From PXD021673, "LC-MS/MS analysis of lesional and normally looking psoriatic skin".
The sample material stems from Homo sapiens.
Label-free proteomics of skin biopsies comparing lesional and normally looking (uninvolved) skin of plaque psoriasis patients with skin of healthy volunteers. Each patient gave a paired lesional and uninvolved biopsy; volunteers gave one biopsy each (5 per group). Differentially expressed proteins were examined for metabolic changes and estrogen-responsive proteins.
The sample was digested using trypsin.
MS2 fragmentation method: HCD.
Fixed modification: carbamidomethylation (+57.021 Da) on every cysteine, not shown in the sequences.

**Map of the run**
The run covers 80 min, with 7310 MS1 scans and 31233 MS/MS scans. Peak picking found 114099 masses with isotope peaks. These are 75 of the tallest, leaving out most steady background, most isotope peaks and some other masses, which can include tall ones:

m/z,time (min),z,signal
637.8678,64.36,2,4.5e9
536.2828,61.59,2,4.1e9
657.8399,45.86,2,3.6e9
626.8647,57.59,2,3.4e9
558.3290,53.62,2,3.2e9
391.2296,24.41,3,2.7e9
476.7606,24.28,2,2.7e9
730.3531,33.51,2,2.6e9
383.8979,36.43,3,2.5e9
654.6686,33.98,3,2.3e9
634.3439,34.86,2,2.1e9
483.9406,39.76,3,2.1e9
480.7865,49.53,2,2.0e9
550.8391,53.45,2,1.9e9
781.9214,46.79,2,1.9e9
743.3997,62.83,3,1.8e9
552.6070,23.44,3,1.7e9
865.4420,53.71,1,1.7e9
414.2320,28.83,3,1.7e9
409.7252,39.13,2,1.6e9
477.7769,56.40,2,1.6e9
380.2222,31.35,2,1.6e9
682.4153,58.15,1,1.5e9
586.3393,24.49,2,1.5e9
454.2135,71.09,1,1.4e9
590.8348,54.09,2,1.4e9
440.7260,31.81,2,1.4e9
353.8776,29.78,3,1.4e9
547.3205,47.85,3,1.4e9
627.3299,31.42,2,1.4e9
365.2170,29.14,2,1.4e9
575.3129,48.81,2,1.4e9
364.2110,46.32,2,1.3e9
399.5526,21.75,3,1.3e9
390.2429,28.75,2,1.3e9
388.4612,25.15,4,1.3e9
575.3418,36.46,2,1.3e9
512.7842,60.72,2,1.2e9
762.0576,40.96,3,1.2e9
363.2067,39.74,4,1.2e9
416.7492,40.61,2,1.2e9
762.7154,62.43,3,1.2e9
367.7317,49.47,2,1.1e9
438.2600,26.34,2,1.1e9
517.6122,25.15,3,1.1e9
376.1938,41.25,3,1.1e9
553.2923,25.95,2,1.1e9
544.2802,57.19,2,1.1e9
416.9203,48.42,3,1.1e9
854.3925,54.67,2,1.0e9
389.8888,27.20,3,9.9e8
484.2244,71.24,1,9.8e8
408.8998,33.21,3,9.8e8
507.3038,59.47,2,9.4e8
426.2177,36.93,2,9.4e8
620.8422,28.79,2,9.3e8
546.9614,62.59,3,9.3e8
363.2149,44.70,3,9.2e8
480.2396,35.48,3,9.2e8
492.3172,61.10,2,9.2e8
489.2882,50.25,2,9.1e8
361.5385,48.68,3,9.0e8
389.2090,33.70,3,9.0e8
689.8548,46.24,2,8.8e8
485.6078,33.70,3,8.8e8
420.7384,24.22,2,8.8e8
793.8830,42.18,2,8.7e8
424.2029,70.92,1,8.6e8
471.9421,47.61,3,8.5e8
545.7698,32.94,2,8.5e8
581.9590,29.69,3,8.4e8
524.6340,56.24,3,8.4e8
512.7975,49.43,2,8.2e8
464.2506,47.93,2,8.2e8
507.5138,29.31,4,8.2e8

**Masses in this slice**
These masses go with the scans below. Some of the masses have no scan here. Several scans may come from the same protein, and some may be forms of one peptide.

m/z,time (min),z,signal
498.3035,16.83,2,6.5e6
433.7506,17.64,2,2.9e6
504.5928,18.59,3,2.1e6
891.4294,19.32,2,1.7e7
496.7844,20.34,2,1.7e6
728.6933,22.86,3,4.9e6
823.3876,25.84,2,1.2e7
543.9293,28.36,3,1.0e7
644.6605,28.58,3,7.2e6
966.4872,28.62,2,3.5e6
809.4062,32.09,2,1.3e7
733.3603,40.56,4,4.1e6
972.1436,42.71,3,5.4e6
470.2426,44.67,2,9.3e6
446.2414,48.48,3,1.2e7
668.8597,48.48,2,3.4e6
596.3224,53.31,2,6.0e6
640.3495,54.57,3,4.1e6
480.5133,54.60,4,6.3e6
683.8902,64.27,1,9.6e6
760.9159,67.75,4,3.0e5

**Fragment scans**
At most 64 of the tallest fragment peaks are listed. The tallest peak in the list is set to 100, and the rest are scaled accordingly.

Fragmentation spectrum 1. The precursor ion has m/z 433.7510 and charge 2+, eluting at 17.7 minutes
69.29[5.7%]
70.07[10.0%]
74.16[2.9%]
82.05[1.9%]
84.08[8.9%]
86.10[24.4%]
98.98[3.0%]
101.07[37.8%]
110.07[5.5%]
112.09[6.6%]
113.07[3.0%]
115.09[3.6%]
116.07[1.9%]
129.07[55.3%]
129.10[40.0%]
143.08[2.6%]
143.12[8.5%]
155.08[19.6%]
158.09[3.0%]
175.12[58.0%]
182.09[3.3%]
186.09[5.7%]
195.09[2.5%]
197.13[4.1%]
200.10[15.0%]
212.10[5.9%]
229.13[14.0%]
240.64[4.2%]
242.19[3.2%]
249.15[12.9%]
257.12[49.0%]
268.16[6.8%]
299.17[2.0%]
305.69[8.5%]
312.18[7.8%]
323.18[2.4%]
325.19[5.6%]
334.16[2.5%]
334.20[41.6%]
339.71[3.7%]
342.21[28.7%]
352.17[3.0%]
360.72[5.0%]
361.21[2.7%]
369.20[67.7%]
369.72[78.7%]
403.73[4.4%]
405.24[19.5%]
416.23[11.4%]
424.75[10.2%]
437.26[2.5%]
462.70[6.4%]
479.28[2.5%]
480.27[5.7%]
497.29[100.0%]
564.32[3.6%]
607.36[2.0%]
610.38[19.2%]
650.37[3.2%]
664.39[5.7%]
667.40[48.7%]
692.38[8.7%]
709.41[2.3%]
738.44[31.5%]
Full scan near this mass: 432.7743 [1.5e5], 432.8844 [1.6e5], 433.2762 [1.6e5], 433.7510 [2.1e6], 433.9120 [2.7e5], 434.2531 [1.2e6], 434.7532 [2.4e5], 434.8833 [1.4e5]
Interpretation: GAAGIKGHR (confident, 99%)
Protein: Collagen alpha-1(III) chain (COL3A1, P02461)
Peak assignments:
- y1, 175.12
- y2, 312.18
- y3, 369.20
- y4, 497.29
- y4++, 249.15
- y5, 610.38
- y5++, 305.69
- y6, 667.40
- y6++, 334.20
- y7, 738.44
- y7++, 369.72
- y8++, 405.24
- b2, 129.07
- b3, 200.10
- b4, 257.12
- b8, 692.38
- y1-NH3, 158.09
- y3-NH3, 352.17
- y4-H2O, 479.28
- y4-NH3, 480.27
- y4-NH3++, 240.64
- y6-NH3, 650.37
- y7-NH3++, 361.21
- b3-H2O, 182.09
- a2, 101.07
- a4, 229.13
- a8, 664.39
- precursor-H2O++, 424.75
- internal AA-CO, 115.09
- internal AA, 143.08
- internal GH, 195.09
- internal IK, 242.19
- internal KGH, 323.18
- Imm-K-NH3, 84.08
- Imm-L/I, 86.10
- Imm-H, 110.07
- Imm-R-NH3, 112.09

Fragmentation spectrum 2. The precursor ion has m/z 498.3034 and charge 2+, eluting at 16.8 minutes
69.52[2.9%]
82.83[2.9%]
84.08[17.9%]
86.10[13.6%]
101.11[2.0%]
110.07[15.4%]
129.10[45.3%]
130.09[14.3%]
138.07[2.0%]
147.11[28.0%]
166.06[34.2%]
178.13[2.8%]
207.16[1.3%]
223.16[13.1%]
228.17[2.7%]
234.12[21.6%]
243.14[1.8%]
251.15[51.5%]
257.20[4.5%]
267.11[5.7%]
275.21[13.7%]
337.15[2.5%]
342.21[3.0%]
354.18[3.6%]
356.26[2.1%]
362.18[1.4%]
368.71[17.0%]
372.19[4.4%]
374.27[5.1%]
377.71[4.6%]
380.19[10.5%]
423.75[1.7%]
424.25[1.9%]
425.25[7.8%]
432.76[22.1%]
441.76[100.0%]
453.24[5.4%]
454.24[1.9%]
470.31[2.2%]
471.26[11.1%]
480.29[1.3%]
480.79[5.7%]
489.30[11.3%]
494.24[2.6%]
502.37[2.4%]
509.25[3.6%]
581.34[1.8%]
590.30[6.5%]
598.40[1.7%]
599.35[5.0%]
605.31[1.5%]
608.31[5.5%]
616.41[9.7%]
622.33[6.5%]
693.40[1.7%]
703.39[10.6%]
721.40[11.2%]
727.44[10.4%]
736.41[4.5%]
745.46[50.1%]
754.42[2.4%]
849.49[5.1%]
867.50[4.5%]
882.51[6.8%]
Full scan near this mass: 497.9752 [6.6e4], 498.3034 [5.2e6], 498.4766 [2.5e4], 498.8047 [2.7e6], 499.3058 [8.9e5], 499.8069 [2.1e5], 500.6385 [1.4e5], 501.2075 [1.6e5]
Interpretation: IHENKVKK (confident, 99%)
Protein: Asporin (ASPN, Q9BXN1)
Peak assignments:
- y1, 147.11
- y2, 275.21
- y3, 374.27
- y4, 502.37
- y5, 616.41
- y6, 745.46
- y7, 882.51
- y7++, 441.76
- b2, 251.15
- b3, 380.19
- b4, 494.24
- b5, 622.33
- b6, 721.40
- b7, 849.49
- b7++, 425.25
- y1-H2O, 129.10
- y1-NH3, 130.09
- y2-H2O, 257.20
- y3-H2O, 356.26
- y6-H2O, 727.44
- y7-H2O++, 432.76
- b3-H2O, 362.18
- b5-NH3, 605.31
- b6-H2O, 703.39
- a2, 223.16
- a6, 693.40
- precursor-H2O++, 489.30
- internal KV, 228.17
- internal NK, 243.14
- internal HE, 267.11
- internal NKV, 342.21
- internal ENK-H2O, 354.18
- internal ENK, 372.19
- internal NKVK, 470.31
- internal ENKV, 471.26
- internal HENK, 509.25
- Imm-K-NH3, 84.08
- Imm-L/I, 86.10
- Imm-K, 101.11
- Imm-H, 110.07

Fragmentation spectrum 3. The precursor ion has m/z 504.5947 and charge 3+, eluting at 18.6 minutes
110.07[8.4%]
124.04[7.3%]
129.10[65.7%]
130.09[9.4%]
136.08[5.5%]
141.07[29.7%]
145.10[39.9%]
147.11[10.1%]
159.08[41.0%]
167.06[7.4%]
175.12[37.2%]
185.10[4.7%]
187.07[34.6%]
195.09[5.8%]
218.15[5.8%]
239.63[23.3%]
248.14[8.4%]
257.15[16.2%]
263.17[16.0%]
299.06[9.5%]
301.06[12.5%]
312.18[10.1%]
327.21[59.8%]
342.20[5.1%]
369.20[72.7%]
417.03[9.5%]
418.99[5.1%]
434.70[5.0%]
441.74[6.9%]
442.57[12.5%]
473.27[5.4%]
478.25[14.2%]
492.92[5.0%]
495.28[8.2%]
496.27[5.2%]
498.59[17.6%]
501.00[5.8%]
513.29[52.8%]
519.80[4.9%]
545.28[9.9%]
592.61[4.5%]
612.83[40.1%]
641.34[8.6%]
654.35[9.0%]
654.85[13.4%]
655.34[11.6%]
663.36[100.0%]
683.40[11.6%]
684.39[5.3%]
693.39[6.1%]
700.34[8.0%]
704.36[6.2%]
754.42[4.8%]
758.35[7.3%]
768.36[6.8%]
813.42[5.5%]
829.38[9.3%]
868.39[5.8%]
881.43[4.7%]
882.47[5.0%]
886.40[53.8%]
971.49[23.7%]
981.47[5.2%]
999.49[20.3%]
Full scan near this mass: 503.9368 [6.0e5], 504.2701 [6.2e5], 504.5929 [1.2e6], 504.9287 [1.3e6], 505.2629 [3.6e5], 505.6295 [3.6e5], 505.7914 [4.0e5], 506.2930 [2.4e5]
Interpretation: no confident match

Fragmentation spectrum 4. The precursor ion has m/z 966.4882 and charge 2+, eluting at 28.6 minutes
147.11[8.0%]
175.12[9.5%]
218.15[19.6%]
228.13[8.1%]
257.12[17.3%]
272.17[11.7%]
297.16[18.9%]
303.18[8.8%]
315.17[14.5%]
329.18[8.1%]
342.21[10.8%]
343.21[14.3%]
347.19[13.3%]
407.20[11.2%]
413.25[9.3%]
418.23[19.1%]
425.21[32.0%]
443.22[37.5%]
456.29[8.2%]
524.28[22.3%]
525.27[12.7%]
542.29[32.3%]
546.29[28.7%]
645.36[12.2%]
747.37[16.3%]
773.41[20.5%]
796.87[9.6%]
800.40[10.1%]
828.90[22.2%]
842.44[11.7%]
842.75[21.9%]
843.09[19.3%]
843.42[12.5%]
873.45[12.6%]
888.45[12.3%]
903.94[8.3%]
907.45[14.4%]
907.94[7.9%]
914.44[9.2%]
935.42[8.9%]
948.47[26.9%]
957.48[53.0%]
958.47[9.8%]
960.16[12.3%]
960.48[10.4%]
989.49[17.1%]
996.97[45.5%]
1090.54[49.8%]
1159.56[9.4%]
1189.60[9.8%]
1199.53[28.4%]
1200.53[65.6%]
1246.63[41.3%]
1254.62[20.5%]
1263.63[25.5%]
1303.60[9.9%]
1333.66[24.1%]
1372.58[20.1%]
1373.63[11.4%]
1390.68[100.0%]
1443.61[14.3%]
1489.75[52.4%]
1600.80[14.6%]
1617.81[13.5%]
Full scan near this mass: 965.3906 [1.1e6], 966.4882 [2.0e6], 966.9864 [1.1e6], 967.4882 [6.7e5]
Interpretation: EGKQVGSGVTTDQVQAEAK (confident, 99%)
Protein: Immunoglobulin heavy constant mu (IGHM, P01871) (or a close relative)
Peak assignments:
- y1, 147.11
- y2, 218.15
- y3, 347.19
- y4, 418.23
- y5, 546.29
- y6, 645.36
- y7, 773.41
- y8, 888.45
- y9, 989.49
- y10, 1090.54
- y11, 1189.60
- y12, 1246.63
- y13, 1333.66
- y14, 1390.68
- y15, 1489.75
- y16, 1617.81
- y17++, 873.45
- b3, 315.17
- b4, 443.22
- b5, 542.29
- b9, 842.44
- b12, 1159.56
- y3-H2O, 329.18
- y16-H2O++, 800.40
- b3-H2O, 297.16
- b4-H2O, 425.21
- b5-H2O, 524.28
- b5-NH3, 525.27
- precursor-H2O++, 957.48
- internal QV, 228.13
- internal GKQV, 413.25

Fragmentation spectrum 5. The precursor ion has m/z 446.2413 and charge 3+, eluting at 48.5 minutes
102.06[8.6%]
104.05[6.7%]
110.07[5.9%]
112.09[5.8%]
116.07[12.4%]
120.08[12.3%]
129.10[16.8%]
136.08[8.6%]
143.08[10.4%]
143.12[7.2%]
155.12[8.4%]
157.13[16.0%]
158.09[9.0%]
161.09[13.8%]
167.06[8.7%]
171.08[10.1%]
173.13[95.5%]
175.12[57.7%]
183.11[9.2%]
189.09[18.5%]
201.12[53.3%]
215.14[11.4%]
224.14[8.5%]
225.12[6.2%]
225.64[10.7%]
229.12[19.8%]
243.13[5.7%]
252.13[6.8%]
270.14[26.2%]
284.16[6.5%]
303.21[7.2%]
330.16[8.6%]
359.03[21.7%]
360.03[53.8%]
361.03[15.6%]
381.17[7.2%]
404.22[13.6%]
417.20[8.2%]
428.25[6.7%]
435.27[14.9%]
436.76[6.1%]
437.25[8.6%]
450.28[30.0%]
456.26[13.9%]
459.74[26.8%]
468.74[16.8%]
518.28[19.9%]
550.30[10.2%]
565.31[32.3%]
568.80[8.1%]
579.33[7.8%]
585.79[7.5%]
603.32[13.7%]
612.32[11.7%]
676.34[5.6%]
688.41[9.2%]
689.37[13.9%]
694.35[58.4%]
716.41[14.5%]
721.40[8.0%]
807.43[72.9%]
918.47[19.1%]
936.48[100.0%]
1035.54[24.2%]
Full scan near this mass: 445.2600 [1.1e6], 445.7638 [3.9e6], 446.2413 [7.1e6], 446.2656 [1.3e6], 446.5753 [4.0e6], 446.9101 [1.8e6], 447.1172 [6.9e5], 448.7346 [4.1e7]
Interpretation: ISTVELEDFKR (confident, 99%)
Protein: Asporin (ASPN, Q9BXN1)
Peak assignments:
- y1, 175.12
- y2, 303.21
- y3, 450.28
- y3++, 225.64
- y4, 565.31
- y5, 694.35
- y6, 807.43
- y6++, 404.22
- y7, 936.48
- y7++, 468.74
- y8, 1035.54
- y8++, 518.28
- y9++, 568.80
- y10++, 612.32
- b2, 201.12
- y1-NH3, 158.09
- y5-H2O, 676.34
- y7-H2O, 918.47
- y7-H2O++, 459.74
- b2-H2O, 183.11
- b3-H2O, 284.16
- a2, 173.13
- internal ST-CO, 161.09
- internal ST-H2O, 171.08
- internal ST, 189.09
- internal EL-CO, 215.14
- internal EL-H2O, 225.12
- internal VE, 229.12
- internal EL, 243.13
- internal TVE, 330.16
- internal STVE, 417.20
- Imm-E, 102.06
- Imm-R-NH3, 112.09
- Imm-F, 120.08

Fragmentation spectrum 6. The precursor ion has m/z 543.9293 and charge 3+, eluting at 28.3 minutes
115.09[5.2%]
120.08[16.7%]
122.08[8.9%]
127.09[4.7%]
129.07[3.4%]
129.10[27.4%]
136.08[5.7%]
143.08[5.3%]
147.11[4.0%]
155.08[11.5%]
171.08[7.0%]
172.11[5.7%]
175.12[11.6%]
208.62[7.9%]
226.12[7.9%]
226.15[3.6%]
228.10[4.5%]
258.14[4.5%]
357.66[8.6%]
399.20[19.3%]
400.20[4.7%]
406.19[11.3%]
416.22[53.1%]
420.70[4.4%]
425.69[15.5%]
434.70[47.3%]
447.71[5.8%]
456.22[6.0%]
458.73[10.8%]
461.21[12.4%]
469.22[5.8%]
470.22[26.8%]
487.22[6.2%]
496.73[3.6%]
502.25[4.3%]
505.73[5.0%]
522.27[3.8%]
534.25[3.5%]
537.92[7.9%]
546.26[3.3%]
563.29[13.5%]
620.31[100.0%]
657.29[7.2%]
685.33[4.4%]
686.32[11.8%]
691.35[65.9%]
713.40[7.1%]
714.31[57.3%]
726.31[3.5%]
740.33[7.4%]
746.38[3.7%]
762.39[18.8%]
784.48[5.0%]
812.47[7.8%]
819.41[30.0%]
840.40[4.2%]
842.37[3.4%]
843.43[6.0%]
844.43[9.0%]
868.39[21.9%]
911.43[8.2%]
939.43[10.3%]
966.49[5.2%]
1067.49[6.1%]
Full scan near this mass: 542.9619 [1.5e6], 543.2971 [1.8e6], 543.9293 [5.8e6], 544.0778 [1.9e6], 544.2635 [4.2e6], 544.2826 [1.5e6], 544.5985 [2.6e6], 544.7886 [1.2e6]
Interpretation: GERGSP[+15.9949]GGPGAAGFP[+15.9949]GAR (leaning, 75%)
Protein: Collagen alpha-1(III) chain (COL3A1, P02461), if the peptide is right
Peak assignments:
- y1, 175.12
- y4, 416.22
- y4++, 208.62
- y5, 563.29
- y6, 620.31
- y7, 691.35
- y8, 762.39
- y9, 819.41
- y10++, 458.73
- b4, 400.20
- b5, 487.22
- b7, 657.29
- b8, 714.31
- b8++, 357.66
- b9++, 406.19
- b10, 868.39
- b10++, 434.70
- b11, 939.43
- b11++, 470.22
- b12++, 505.73
- b13, 1067.49
- b13++, 534.25
- y4-NH3, 399.20
- y5-NH3, 546.26
- b5-H2O, 469.22
- b10-H2O++, 425.69
- b11-H2O++, 461.21
- b12-H2O++, 496.73
- a8, 686.32
- a10, 840.40
- a11, 911.43
- precursor-H2O+++, 537.92
- internal AA-CO, 115.09
- internal GP-CO, 127.09
- internal GA, 129.07
- internal AA, 143.08
- internal GP, 155.08
- internal P[+15.9949]G, 171.08
- internal PGA, 226.12
- internal P[+15.9949]GG, 228.10
- Imm-F, 120.08

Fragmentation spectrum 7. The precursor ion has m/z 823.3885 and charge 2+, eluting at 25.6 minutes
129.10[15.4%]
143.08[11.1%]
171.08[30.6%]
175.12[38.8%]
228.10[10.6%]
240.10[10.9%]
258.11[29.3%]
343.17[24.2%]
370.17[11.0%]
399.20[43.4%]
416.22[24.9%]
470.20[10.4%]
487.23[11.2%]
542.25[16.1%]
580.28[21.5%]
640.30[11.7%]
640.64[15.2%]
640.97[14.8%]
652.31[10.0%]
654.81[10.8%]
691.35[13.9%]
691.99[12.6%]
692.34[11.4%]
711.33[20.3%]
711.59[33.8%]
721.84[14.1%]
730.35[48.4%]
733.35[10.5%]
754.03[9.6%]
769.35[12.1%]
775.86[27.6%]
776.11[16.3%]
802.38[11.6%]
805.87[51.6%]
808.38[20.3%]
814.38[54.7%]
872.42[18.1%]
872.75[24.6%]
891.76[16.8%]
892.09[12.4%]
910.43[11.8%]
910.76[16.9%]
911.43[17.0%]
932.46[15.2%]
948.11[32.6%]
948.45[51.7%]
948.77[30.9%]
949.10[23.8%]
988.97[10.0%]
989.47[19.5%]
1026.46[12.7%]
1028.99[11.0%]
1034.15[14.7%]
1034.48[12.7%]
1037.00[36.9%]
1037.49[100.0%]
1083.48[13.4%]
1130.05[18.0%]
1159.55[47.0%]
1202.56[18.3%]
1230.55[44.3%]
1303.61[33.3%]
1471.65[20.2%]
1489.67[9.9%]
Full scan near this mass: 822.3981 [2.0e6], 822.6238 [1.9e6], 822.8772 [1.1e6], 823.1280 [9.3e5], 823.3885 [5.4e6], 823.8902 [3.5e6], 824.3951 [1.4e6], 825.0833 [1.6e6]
Interpretation: GERGSP[+15.9949]GGP[+15.9949]GAAGFP[+15.9949]GAR (leaning, 70%)
Protein: Collagen alpha-1(III) chain (COL3A1, P02461), if the peptide is right
Peak assignments:
- y1, 175.12
- y4, 416.22
- y7, 691.35
- y10, 932.46
- y11, 989.47
- y13, 1159.55
- y13++, 580.28
- y15, 1303.61
- y15++, 652.31
- y16++, 730.35
- b3, 343.17
- b5, 487.23
- b12, 1026.46
- b13, 1083.48
- b14, 1230.55
- b17, 1471.65
- y4-NH3, 399.20
- y9-NH3, 802.38
- y16-NH3++, 721.84
- b5-NH3, 470.20
- a14, 1202.56
- precursor-H2O++, 814.38
- internal P[+15.9949]GG, 228.10
- internal GSP[+15.9949]-H2O, 240.10
- internal GSP[+15.9949], 258.11
- internal P[+15.9949]GAAG, 370.17

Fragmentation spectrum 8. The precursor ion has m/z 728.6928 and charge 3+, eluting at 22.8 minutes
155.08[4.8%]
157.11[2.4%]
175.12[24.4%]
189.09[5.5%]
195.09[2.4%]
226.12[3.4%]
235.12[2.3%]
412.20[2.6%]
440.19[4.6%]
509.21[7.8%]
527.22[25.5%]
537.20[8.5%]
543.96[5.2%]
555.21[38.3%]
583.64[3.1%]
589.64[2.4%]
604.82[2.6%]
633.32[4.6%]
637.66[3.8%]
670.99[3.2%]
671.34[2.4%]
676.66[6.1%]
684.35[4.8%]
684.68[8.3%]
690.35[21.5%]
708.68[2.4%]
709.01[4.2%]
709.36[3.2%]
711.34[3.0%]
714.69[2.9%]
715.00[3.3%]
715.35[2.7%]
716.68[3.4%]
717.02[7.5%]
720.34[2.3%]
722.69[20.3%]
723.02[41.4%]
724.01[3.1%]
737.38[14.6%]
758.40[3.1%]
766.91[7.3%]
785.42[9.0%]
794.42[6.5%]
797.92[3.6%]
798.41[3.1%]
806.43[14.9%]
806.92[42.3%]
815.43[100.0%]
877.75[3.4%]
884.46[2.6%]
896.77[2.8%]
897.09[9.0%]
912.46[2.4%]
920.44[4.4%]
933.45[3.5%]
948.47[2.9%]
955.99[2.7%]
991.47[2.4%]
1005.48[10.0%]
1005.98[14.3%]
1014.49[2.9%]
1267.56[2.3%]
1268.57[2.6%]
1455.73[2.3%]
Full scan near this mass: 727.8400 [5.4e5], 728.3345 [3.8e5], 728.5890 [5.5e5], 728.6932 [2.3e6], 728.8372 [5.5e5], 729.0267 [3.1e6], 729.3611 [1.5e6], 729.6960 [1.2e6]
Interpretation: DGTSGHPGPIGPP[+15.9949]GPRGNRGER (doubtful, 35%)
Protein: Collagen alpha-1(III) chain (COL3A1, P02461), if the peptide is right
Peak assignments:
- y1, 175.12
- y11++, 604.82
- y12++, 633.32
- y15++, 766.91
- y16++, 815.43
- y19++, 955.99
- y19+++, 637.66
- y21+++, 690.35
- b6, 555.21
- b21++, 1005.48
- y1-H2O, 157.11
- y16-H2O++, 806.43
- y16-NH3++, 806.92
- b6-H2O, 537.20
- a6, 527.22
- precursor-H2O+++, 722.69
- precursor-NH3+++, 723.02
- internal PG, 155.08
- internal TS, 189.09
- internal GH, 195.09
- internal HP, 235.12
- b21++ isotope, 1005.98

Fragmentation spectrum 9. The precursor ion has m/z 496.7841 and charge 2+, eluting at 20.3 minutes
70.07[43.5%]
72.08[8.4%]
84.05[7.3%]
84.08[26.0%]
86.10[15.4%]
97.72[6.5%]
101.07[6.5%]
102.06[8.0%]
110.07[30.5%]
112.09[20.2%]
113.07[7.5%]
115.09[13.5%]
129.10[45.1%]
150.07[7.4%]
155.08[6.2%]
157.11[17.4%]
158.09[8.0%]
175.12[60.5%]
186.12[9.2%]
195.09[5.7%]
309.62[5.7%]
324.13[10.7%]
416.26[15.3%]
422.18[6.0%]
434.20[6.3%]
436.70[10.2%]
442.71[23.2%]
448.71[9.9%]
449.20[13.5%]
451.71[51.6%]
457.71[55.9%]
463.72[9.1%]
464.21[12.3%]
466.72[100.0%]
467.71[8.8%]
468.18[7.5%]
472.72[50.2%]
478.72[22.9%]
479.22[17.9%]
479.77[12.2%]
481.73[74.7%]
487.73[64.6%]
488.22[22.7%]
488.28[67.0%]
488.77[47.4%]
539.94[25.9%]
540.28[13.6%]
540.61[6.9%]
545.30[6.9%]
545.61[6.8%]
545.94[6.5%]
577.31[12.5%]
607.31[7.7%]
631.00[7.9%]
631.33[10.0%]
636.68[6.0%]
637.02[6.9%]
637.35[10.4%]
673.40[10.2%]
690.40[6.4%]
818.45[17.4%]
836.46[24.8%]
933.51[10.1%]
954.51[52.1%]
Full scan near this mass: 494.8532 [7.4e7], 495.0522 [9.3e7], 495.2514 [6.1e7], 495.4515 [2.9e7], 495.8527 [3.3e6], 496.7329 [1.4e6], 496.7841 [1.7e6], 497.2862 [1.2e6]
Interpretation: RYKELQR (confident, 99%)
Protein: Asporin (ASPN, Q9BXN1)
Peak assignments:
- y1, 175.12
- y3, 416.26
- y4, 545.30
- y5, 673.40
- y6, 836.46
- b4, 577.31
- b5, 690.40
- b6, 818.45
- y1-H2O, 157.11
- y1-NH3, 158.09
- Imm-E-H2O, 84.05
- Imm-K-NH3, 84.08
- Imm-L/I, 86.10
- Imm-Q, 101.07
- Imm-E, 102.06
- Imm-R-NH3, 112.09

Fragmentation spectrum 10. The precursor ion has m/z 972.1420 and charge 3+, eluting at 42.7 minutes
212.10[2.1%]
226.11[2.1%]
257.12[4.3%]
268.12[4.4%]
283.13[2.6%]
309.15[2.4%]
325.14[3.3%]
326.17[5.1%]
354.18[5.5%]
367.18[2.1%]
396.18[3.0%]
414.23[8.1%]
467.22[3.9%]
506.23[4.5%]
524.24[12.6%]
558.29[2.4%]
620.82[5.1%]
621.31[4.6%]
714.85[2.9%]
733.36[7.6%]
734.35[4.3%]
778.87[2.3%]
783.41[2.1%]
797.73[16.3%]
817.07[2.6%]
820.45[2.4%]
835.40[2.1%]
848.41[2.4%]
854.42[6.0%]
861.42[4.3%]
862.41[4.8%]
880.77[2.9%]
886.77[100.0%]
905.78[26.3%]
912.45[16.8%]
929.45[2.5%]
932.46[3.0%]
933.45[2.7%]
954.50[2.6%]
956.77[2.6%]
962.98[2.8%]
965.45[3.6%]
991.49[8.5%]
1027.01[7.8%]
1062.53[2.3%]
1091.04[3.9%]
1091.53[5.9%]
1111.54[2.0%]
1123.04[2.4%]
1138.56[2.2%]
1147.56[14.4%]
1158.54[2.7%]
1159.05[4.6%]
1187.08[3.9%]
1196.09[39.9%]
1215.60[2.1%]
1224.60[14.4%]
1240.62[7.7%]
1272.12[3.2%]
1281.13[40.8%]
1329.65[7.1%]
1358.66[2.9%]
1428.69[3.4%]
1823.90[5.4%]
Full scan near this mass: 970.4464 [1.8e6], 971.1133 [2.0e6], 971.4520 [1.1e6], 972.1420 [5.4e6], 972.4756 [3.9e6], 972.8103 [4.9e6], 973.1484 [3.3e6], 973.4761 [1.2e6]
Interpretation: GAAGPP[+15.9949]GPP[+15.9949]GAAGTPGLQGMP[+15.9949]GERGGLGSP[+15.9949]GPK (leaning, 70%)
Protein: Collagen alpha-1(III) chain (COL3A1, P02461), if the peptide is right
Peak assignments:
- y4, 414.23
- y6, 558.29
- y13, 1240.62
- y13++, 620.82
- y15, 1428.69
- y15++, 714.85
- y16++, 778.87
- y19, 1823.90
- y19++, 912.45
- y20++, 962.98
- y21++, 991.49
- y22++, 1027.01
- y23++, 1062.53
- y24++, 1091.04
- y25++, 1147.56
- y26++, 1196.09
- y27++, 1224.60
- y28++, 1281.13
- y29++, 1329.65
- y30+++, 905.78
- y31+++, 929.45
- b5, 354.18
- b6, 467.22
- b7, 524.24
- b8, 621.31
- b9, 734.35
- b11, 862.41
- b12, 933.45
- b17, 1358.66
- y25-H2O++, 1138.56
- y26-H2O++, 1187.08
- y27-H2O++, 1215.60
- y28-H2O++, 1272.12
- b7-H2O, 506.23

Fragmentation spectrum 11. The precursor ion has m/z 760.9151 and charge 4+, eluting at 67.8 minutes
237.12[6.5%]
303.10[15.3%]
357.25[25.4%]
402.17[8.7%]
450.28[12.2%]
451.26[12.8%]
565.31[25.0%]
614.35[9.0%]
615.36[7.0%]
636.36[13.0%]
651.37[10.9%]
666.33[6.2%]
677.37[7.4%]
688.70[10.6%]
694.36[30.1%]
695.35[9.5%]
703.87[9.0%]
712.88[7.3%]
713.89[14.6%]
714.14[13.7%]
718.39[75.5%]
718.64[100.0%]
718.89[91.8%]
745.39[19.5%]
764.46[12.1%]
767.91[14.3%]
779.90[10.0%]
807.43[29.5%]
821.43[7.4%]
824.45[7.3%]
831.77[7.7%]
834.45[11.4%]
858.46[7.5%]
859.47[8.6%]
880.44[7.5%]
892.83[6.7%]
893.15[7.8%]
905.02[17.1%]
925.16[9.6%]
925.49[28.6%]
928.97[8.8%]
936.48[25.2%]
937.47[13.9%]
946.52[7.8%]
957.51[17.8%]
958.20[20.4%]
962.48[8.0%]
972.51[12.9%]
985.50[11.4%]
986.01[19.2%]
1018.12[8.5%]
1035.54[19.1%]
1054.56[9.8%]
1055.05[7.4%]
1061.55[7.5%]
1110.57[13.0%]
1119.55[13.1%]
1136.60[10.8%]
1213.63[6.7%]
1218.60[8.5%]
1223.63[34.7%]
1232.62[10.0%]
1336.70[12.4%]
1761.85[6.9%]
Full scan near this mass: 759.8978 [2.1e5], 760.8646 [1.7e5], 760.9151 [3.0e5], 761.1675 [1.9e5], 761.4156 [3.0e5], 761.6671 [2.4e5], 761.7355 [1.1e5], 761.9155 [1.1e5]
Against scan 5, the neutral mass is about 1703.93 Da heavier. Recurring here: scan 5's y3, y4, y5, y6, y7 and y8.
Interpretation: GLPPTLLELHLDYNKISTVELEDFKR (confident, 99%)
Protein: Asporin (ASPN, Q9BXN1)
Peak assignments:
- y3, 450.28
- y4, 565.31
- y5, 694.36
- y6, 807.43
- y7, 936.48
- y8, 1035.54
- y9, 1136.60
- y10, 1223.63
- y11, 1336.70
- y15++, 928.97
- y16++, 985.50
- y18++, 1110.57
- y20+++, 821.43
- y23+++, 925.16
- y24+++, 957.51
- y24++++, 718.39
- b20+++, 745.39
- y9-NH3, 1119.55
- internal PPTLLE, 651.37
- y24++++ isotope, 718.64
- y24++++ 2nd isotope, 718.89
- y16++ isotope, 986.01

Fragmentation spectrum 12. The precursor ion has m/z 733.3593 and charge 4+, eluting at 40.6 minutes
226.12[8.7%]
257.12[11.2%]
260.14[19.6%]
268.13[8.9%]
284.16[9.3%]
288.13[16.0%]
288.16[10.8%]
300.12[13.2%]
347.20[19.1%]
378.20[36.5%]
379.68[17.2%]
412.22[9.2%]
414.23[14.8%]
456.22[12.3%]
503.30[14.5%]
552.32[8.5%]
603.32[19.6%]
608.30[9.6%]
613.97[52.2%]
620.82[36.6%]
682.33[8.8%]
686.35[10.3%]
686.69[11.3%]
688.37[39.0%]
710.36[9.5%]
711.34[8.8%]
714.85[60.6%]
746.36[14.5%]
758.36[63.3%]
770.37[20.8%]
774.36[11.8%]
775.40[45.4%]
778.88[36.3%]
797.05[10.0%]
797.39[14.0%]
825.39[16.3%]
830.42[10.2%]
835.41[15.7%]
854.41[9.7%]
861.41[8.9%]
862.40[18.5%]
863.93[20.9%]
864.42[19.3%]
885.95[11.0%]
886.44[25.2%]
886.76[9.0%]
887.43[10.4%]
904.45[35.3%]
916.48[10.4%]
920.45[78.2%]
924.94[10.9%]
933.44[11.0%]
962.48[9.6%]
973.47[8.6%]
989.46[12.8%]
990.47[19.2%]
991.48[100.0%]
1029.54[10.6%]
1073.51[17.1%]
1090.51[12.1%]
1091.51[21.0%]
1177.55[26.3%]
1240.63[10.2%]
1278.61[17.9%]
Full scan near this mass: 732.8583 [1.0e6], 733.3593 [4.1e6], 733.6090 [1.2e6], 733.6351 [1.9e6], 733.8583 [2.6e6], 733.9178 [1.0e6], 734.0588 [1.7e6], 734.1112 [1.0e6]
Interpretation: GAAGPP[+15.9949]GPP[+15.9949]GAAGTP[+15.9949]GLQGMP[+15.9949]GERGGLGSP[+15.9949]GPK (doubtful, 30%)
Protein: Collagen alpha-1(III) chain (COL3A1, P02461), if the peptide is right
Peak assignments:
- y4, 414.23
- y13, 1240.63
- y13++, 620.82
- y15++, 714.85
- y16++, 778.88
- y17++, 835.41
- y18++, 863.93
- y19++, 920.45
- y19+++, 613.97
- b4, 257.12
- b11, 862.40
- b12, 933.44
- b13, 990.47
- b14, 1091.51
- b24++, 1073.51
- y3-NH3, 284.16
- y16-NH3++, 770.37
- internal AGP, 226.12
- internal GPP[+15.9949], 268.13
- internal P[+15.9949]GE, 300.12
- internal P[+15.9949]GLQ, 412.22
- internal P[+15.9949]GER, 456.22

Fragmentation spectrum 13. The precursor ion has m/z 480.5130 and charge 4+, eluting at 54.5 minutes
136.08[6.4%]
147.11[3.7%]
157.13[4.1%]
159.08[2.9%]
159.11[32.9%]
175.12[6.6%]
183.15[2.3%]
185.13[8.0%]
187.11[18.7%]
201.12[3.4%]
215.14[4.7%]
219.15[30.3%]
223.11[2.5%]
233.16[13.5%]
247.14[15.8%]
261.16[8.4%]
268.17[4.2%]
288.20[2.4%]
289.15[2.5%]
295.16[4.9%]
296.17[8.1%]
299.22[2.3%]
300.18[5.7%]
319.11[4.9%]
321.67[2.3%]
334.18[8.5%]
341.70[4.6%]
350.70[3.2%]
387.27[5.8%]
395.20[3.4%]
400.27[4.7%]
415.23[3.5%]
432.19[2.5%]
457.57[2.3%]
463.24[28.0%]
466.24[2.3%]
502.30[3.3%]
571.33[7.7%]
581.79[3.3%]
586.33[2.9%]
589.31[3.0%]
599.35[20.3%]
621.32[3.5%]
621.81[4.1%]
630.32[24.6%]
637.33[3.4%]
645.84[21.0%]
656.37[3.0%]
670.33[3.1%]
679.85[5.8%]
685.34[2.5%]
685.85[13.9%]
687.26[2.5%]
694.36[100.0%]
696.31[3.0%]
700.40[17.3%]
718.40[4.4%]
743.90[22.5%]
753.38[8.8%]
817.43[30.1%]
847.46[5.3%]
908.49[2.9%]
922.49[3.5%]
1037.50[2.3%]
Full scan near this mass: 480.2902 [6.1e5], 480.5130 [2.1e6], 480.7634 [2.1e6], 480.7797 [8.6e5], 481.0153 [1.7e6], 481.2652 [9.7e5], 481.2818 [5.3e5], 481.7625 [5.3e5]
Interpretation: VSVFVPPRDGFFGNPRK (confident, 99%)
Protein: Immunoglobulin heavy constant mu (IGHM, P01871) (or a close relative)
Peak assignments:
- y1, 147.11
- y3, 400.27
- y5, 571.33
- y6, 718.40
- y8, 922.49
- y9, 1037.50
- y11++, 645.84
- y12++, 694.36
- y12+++, 463.24
- y13++, 743.90
- y14++, 817.43
- b2, 187.11
- y11-NH3++, 637.33
- y12-NH3++, 685.85
- b3-H2O, 268.17
- b4-H2O, 415.23
- a2, 159.11
- internal VF-CO, 219.15
- internal VF, 247.14
- internal SVF, 334.18
- internal PPRD, 466.24

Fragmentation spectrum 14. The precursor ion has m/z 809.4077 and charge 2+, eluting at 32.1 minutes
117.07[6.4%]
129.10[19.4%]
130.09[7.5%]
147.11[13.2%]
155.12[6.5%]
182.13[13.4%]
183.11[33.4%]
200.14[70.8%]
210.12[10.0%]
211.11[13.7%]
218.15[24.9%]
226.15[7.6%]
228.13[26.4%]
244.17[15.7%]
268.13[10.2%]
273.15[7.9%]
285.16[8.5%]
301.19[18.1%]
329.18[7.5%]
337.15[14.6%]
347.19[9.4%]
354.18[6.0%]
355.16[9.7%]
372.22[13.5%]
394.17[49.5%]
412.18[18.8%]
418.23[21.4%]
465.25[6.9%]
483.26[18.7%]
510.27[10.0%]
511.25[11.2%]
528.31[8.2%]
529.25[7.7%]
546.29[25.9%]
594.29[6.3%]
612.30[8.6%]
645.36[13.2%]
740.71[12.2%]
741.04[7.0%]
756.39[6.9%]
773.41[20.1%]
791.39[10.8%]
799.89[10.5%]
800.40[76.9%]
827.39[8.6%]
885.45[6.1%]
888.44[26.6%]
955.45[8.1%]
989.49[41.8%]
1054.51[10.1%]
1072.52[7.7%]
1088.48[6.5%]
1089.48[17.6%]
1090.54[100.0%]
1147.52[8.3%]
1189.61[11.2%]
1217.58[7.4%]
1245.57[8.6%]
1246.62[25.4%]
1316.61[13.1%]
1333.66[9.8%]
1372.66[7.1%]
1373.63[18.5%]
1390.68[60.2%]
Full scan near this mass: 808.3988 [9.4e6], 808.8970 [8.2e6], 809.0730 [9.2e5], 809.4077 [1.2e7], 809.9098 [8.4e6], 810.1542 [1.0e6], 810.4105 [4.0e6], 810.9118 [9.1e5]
Relative to scan 4, this peptide measures about 314.16 Da lighter. The peaks in common include scan 4's y7, y8, y9, y10, y11, y12, y13 and y14. Shifted by that mass: scan 4's b5 to 228.13 (b2 here).
Interpretation: QVGSGVTTDQVQAEAK (confident, 99%)
Protein: Immunoglobulin heavy constant mu (IGHM, P01871) (or a close relative)
Peak assignments:
- y1, 147.11
- y2, 218.15
- y3, 347.19
- y4, 418.23
- y5, 546.29
- y6, 645.36
- y7, 773.41
- y8, 888.44
- y9, 989.49
- y10, 1090.54
- y11, 1189.61
- y12, 1246.62
- y13, 1333.66
- y14, 1390.68
- b2, 228.13
- b3, 285.16
- b11, 1072.52
- y1-H2O, 129.10
- y1-NH3, 130.09
- y3-H2O, 329.18
- y7-NH3, 756.39
- y14-H2O, 1372.66
- b2-H2O, 210.12
- b2-NH3, 211.11
- b3-NH3, 268.13
- b4-H2O, 354.18
- b4-NH3, 355.16
- b5-NH3, 412.18
- b6-H2O, 510.27
- b6-NH3, 511.25
- b7-NH3, 612.30
- b9-H2O, 827.39
- b10-H2O, 955.45
- b11-H2O, 1054.51
- a2, 200.14
- precursor-H2O++, 800.40

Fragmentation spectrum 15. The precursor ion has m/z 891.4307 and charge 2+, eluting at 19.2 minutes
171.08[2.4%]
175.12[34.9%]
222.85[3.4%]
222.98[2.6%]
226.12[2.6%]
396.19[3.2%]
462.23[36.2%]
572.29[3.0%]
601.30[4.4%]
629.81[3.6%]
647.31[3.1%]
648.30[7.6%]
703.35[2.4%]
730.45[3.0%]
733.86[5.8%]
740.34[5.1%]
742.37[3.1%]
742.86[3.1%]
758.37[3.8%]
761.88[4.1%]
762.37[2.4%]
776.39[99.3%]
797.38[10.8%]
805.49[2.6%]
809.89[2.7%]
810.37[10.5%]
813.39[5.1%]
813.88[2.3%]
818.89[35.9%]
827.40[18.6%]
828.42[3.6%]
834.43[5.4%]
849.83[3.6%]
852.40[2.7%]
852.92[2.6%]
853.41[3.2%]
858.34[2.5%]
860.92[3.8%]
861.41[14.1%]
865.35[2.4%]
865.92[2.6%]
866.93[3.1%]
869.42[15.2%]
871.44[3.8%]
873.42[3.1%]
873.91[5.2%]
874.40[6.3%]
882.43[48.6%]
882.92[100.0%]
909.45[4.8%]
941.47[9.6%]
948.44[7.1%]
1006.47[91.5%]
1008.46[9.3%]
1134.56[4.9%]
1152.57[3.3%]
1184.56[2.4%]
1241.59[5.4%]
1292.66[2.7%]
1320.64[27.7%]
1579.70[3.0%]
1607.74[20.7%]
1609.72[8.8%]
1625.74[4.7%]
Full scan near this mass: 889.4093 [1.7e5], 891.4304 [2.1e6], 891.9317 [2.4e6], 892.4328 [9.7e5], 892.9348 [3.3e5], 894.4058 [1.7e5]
Interpretation: GAP[+15.9949]GPQGPRGDKGETGER (leaning, 70%) or GAPGP[+15.9949]QGPRGDKGETGER (doubtful, 5%)
Too few site-determining ions to place the modification firmly.
Protein: Collagen alpha-1(III) chain (COL3A1, P02461), if the peptide is right
Peak assignments for the first candidate:
- y1, 175.12
- y4, 462.23
- y6, 648.30
- y7, 776.39
- y9, 948.44
- y11++, 601.30
- y12++, 629.81
- y14++, 742.37
- y16++, 827.40
- b5, 396.19
- b9, 834.43
- b11, 1006.47
- b12, 1134.56
- b14, 1320.64
- b17, 1607.74
- y7-H2O, 758.37
- y11-NH3, 1184.56
- y12-NH3, 1241.59
- y14-NH3++, 733.86
- y15-H2O++, 761.88
- y15-NH3++, 762.37
- y16-NH3++, 818.89
- b10-H2O, 873.42
- b10-NH3, 874.40
- precursor-H2O++, 882.43
- precursor-NH3++, 882.92
- internal P[+15.9949]G, 171.08
- internal PQ, 226.12

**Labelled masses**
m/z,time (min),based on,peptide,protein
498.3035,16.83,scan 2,IHENKVKK,ASPN
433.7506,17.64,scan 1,GAAGIKGHR,COL3A1
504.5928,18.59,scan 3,unlabelled,-
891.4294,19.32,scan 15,GAP[+15.9949]GPQGPRGDKGETGER (uncertain),"COL3A1, if the peptide is right"
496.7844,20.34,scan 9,RYKELQR,ASPN
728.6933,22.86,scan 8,DGTSGHPGPIGPP[+15.9949]GPRGNRGER (only a guess),"COL3A1, if the peptide is right"
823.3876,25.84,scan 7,GERGSP[+15.9949]GGP[+15.9949]GAAGFP[+15.9949]GAR (uncertain),"COL3A1, if the peptide is right"
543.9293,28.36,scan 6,GERGSP[+15.9949]GGPGAAGFP[+15.9949]GAR (uncertain),"COL3A1, if the peptide is right"
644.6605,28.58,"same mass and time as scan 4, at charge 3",EGKQVGSGVTTDQVQAEAK,IGHM (or a close relative)
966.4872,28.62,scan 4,EGKQVGSGVTTDQVQAEAK,IGHM (or a close relative)
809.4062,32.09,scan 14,QVGSGVTTDQVQAEAK,IGHM (or a close relative)
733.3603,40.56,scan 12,GAAGPP[+15.9949]GPP[+15.9949]GAAGTP[+15.9949]GLQGMP[+15.9949]GERGGLGSP[+15.9949]GPK (only a guess),"COL3A1, if the peptide is right"
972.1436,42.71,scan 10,GAAGPP[+15.9949]GPP[+15.9949]GAAGTPGLQGMP[+15.9949]GERGGLGSP[+15.9949]GPK (uncertain),"COL3A1, if the peptide is right"
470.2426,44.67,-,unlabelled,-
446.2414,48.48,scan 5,ISTVELEDFKR,ASPN
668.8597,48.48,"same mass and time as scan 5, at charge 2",ISTVELEDFKR,ASPN
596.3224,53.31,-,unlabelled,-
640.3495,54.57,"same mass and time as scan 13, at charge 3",VSVFVPPRDGFFGNPRK,IGHM (or a close relative)
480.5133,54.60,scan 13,VSVFVPPRDGFFGNPRK,IGHM (or a close relative)
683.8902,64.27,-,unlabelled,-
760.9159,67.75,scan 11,GLPPTLLELHLDYNKISTVELEDFKR,ASPN

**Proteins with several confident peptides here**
- Scans 2, 5, 9 and 11: 4 peptides of Asporin (ASPN, Q9BXN1). These scans cover residues 178-185 and 238-269 of its 380 residues.
- Scans 4, 13 and 14: 3 peptides of Immunoglobulin heavy constant mu (IGHM, P01871). These scans cover residues 113-129 and 151-169 of its 474 residues. Each could also come from a close relative.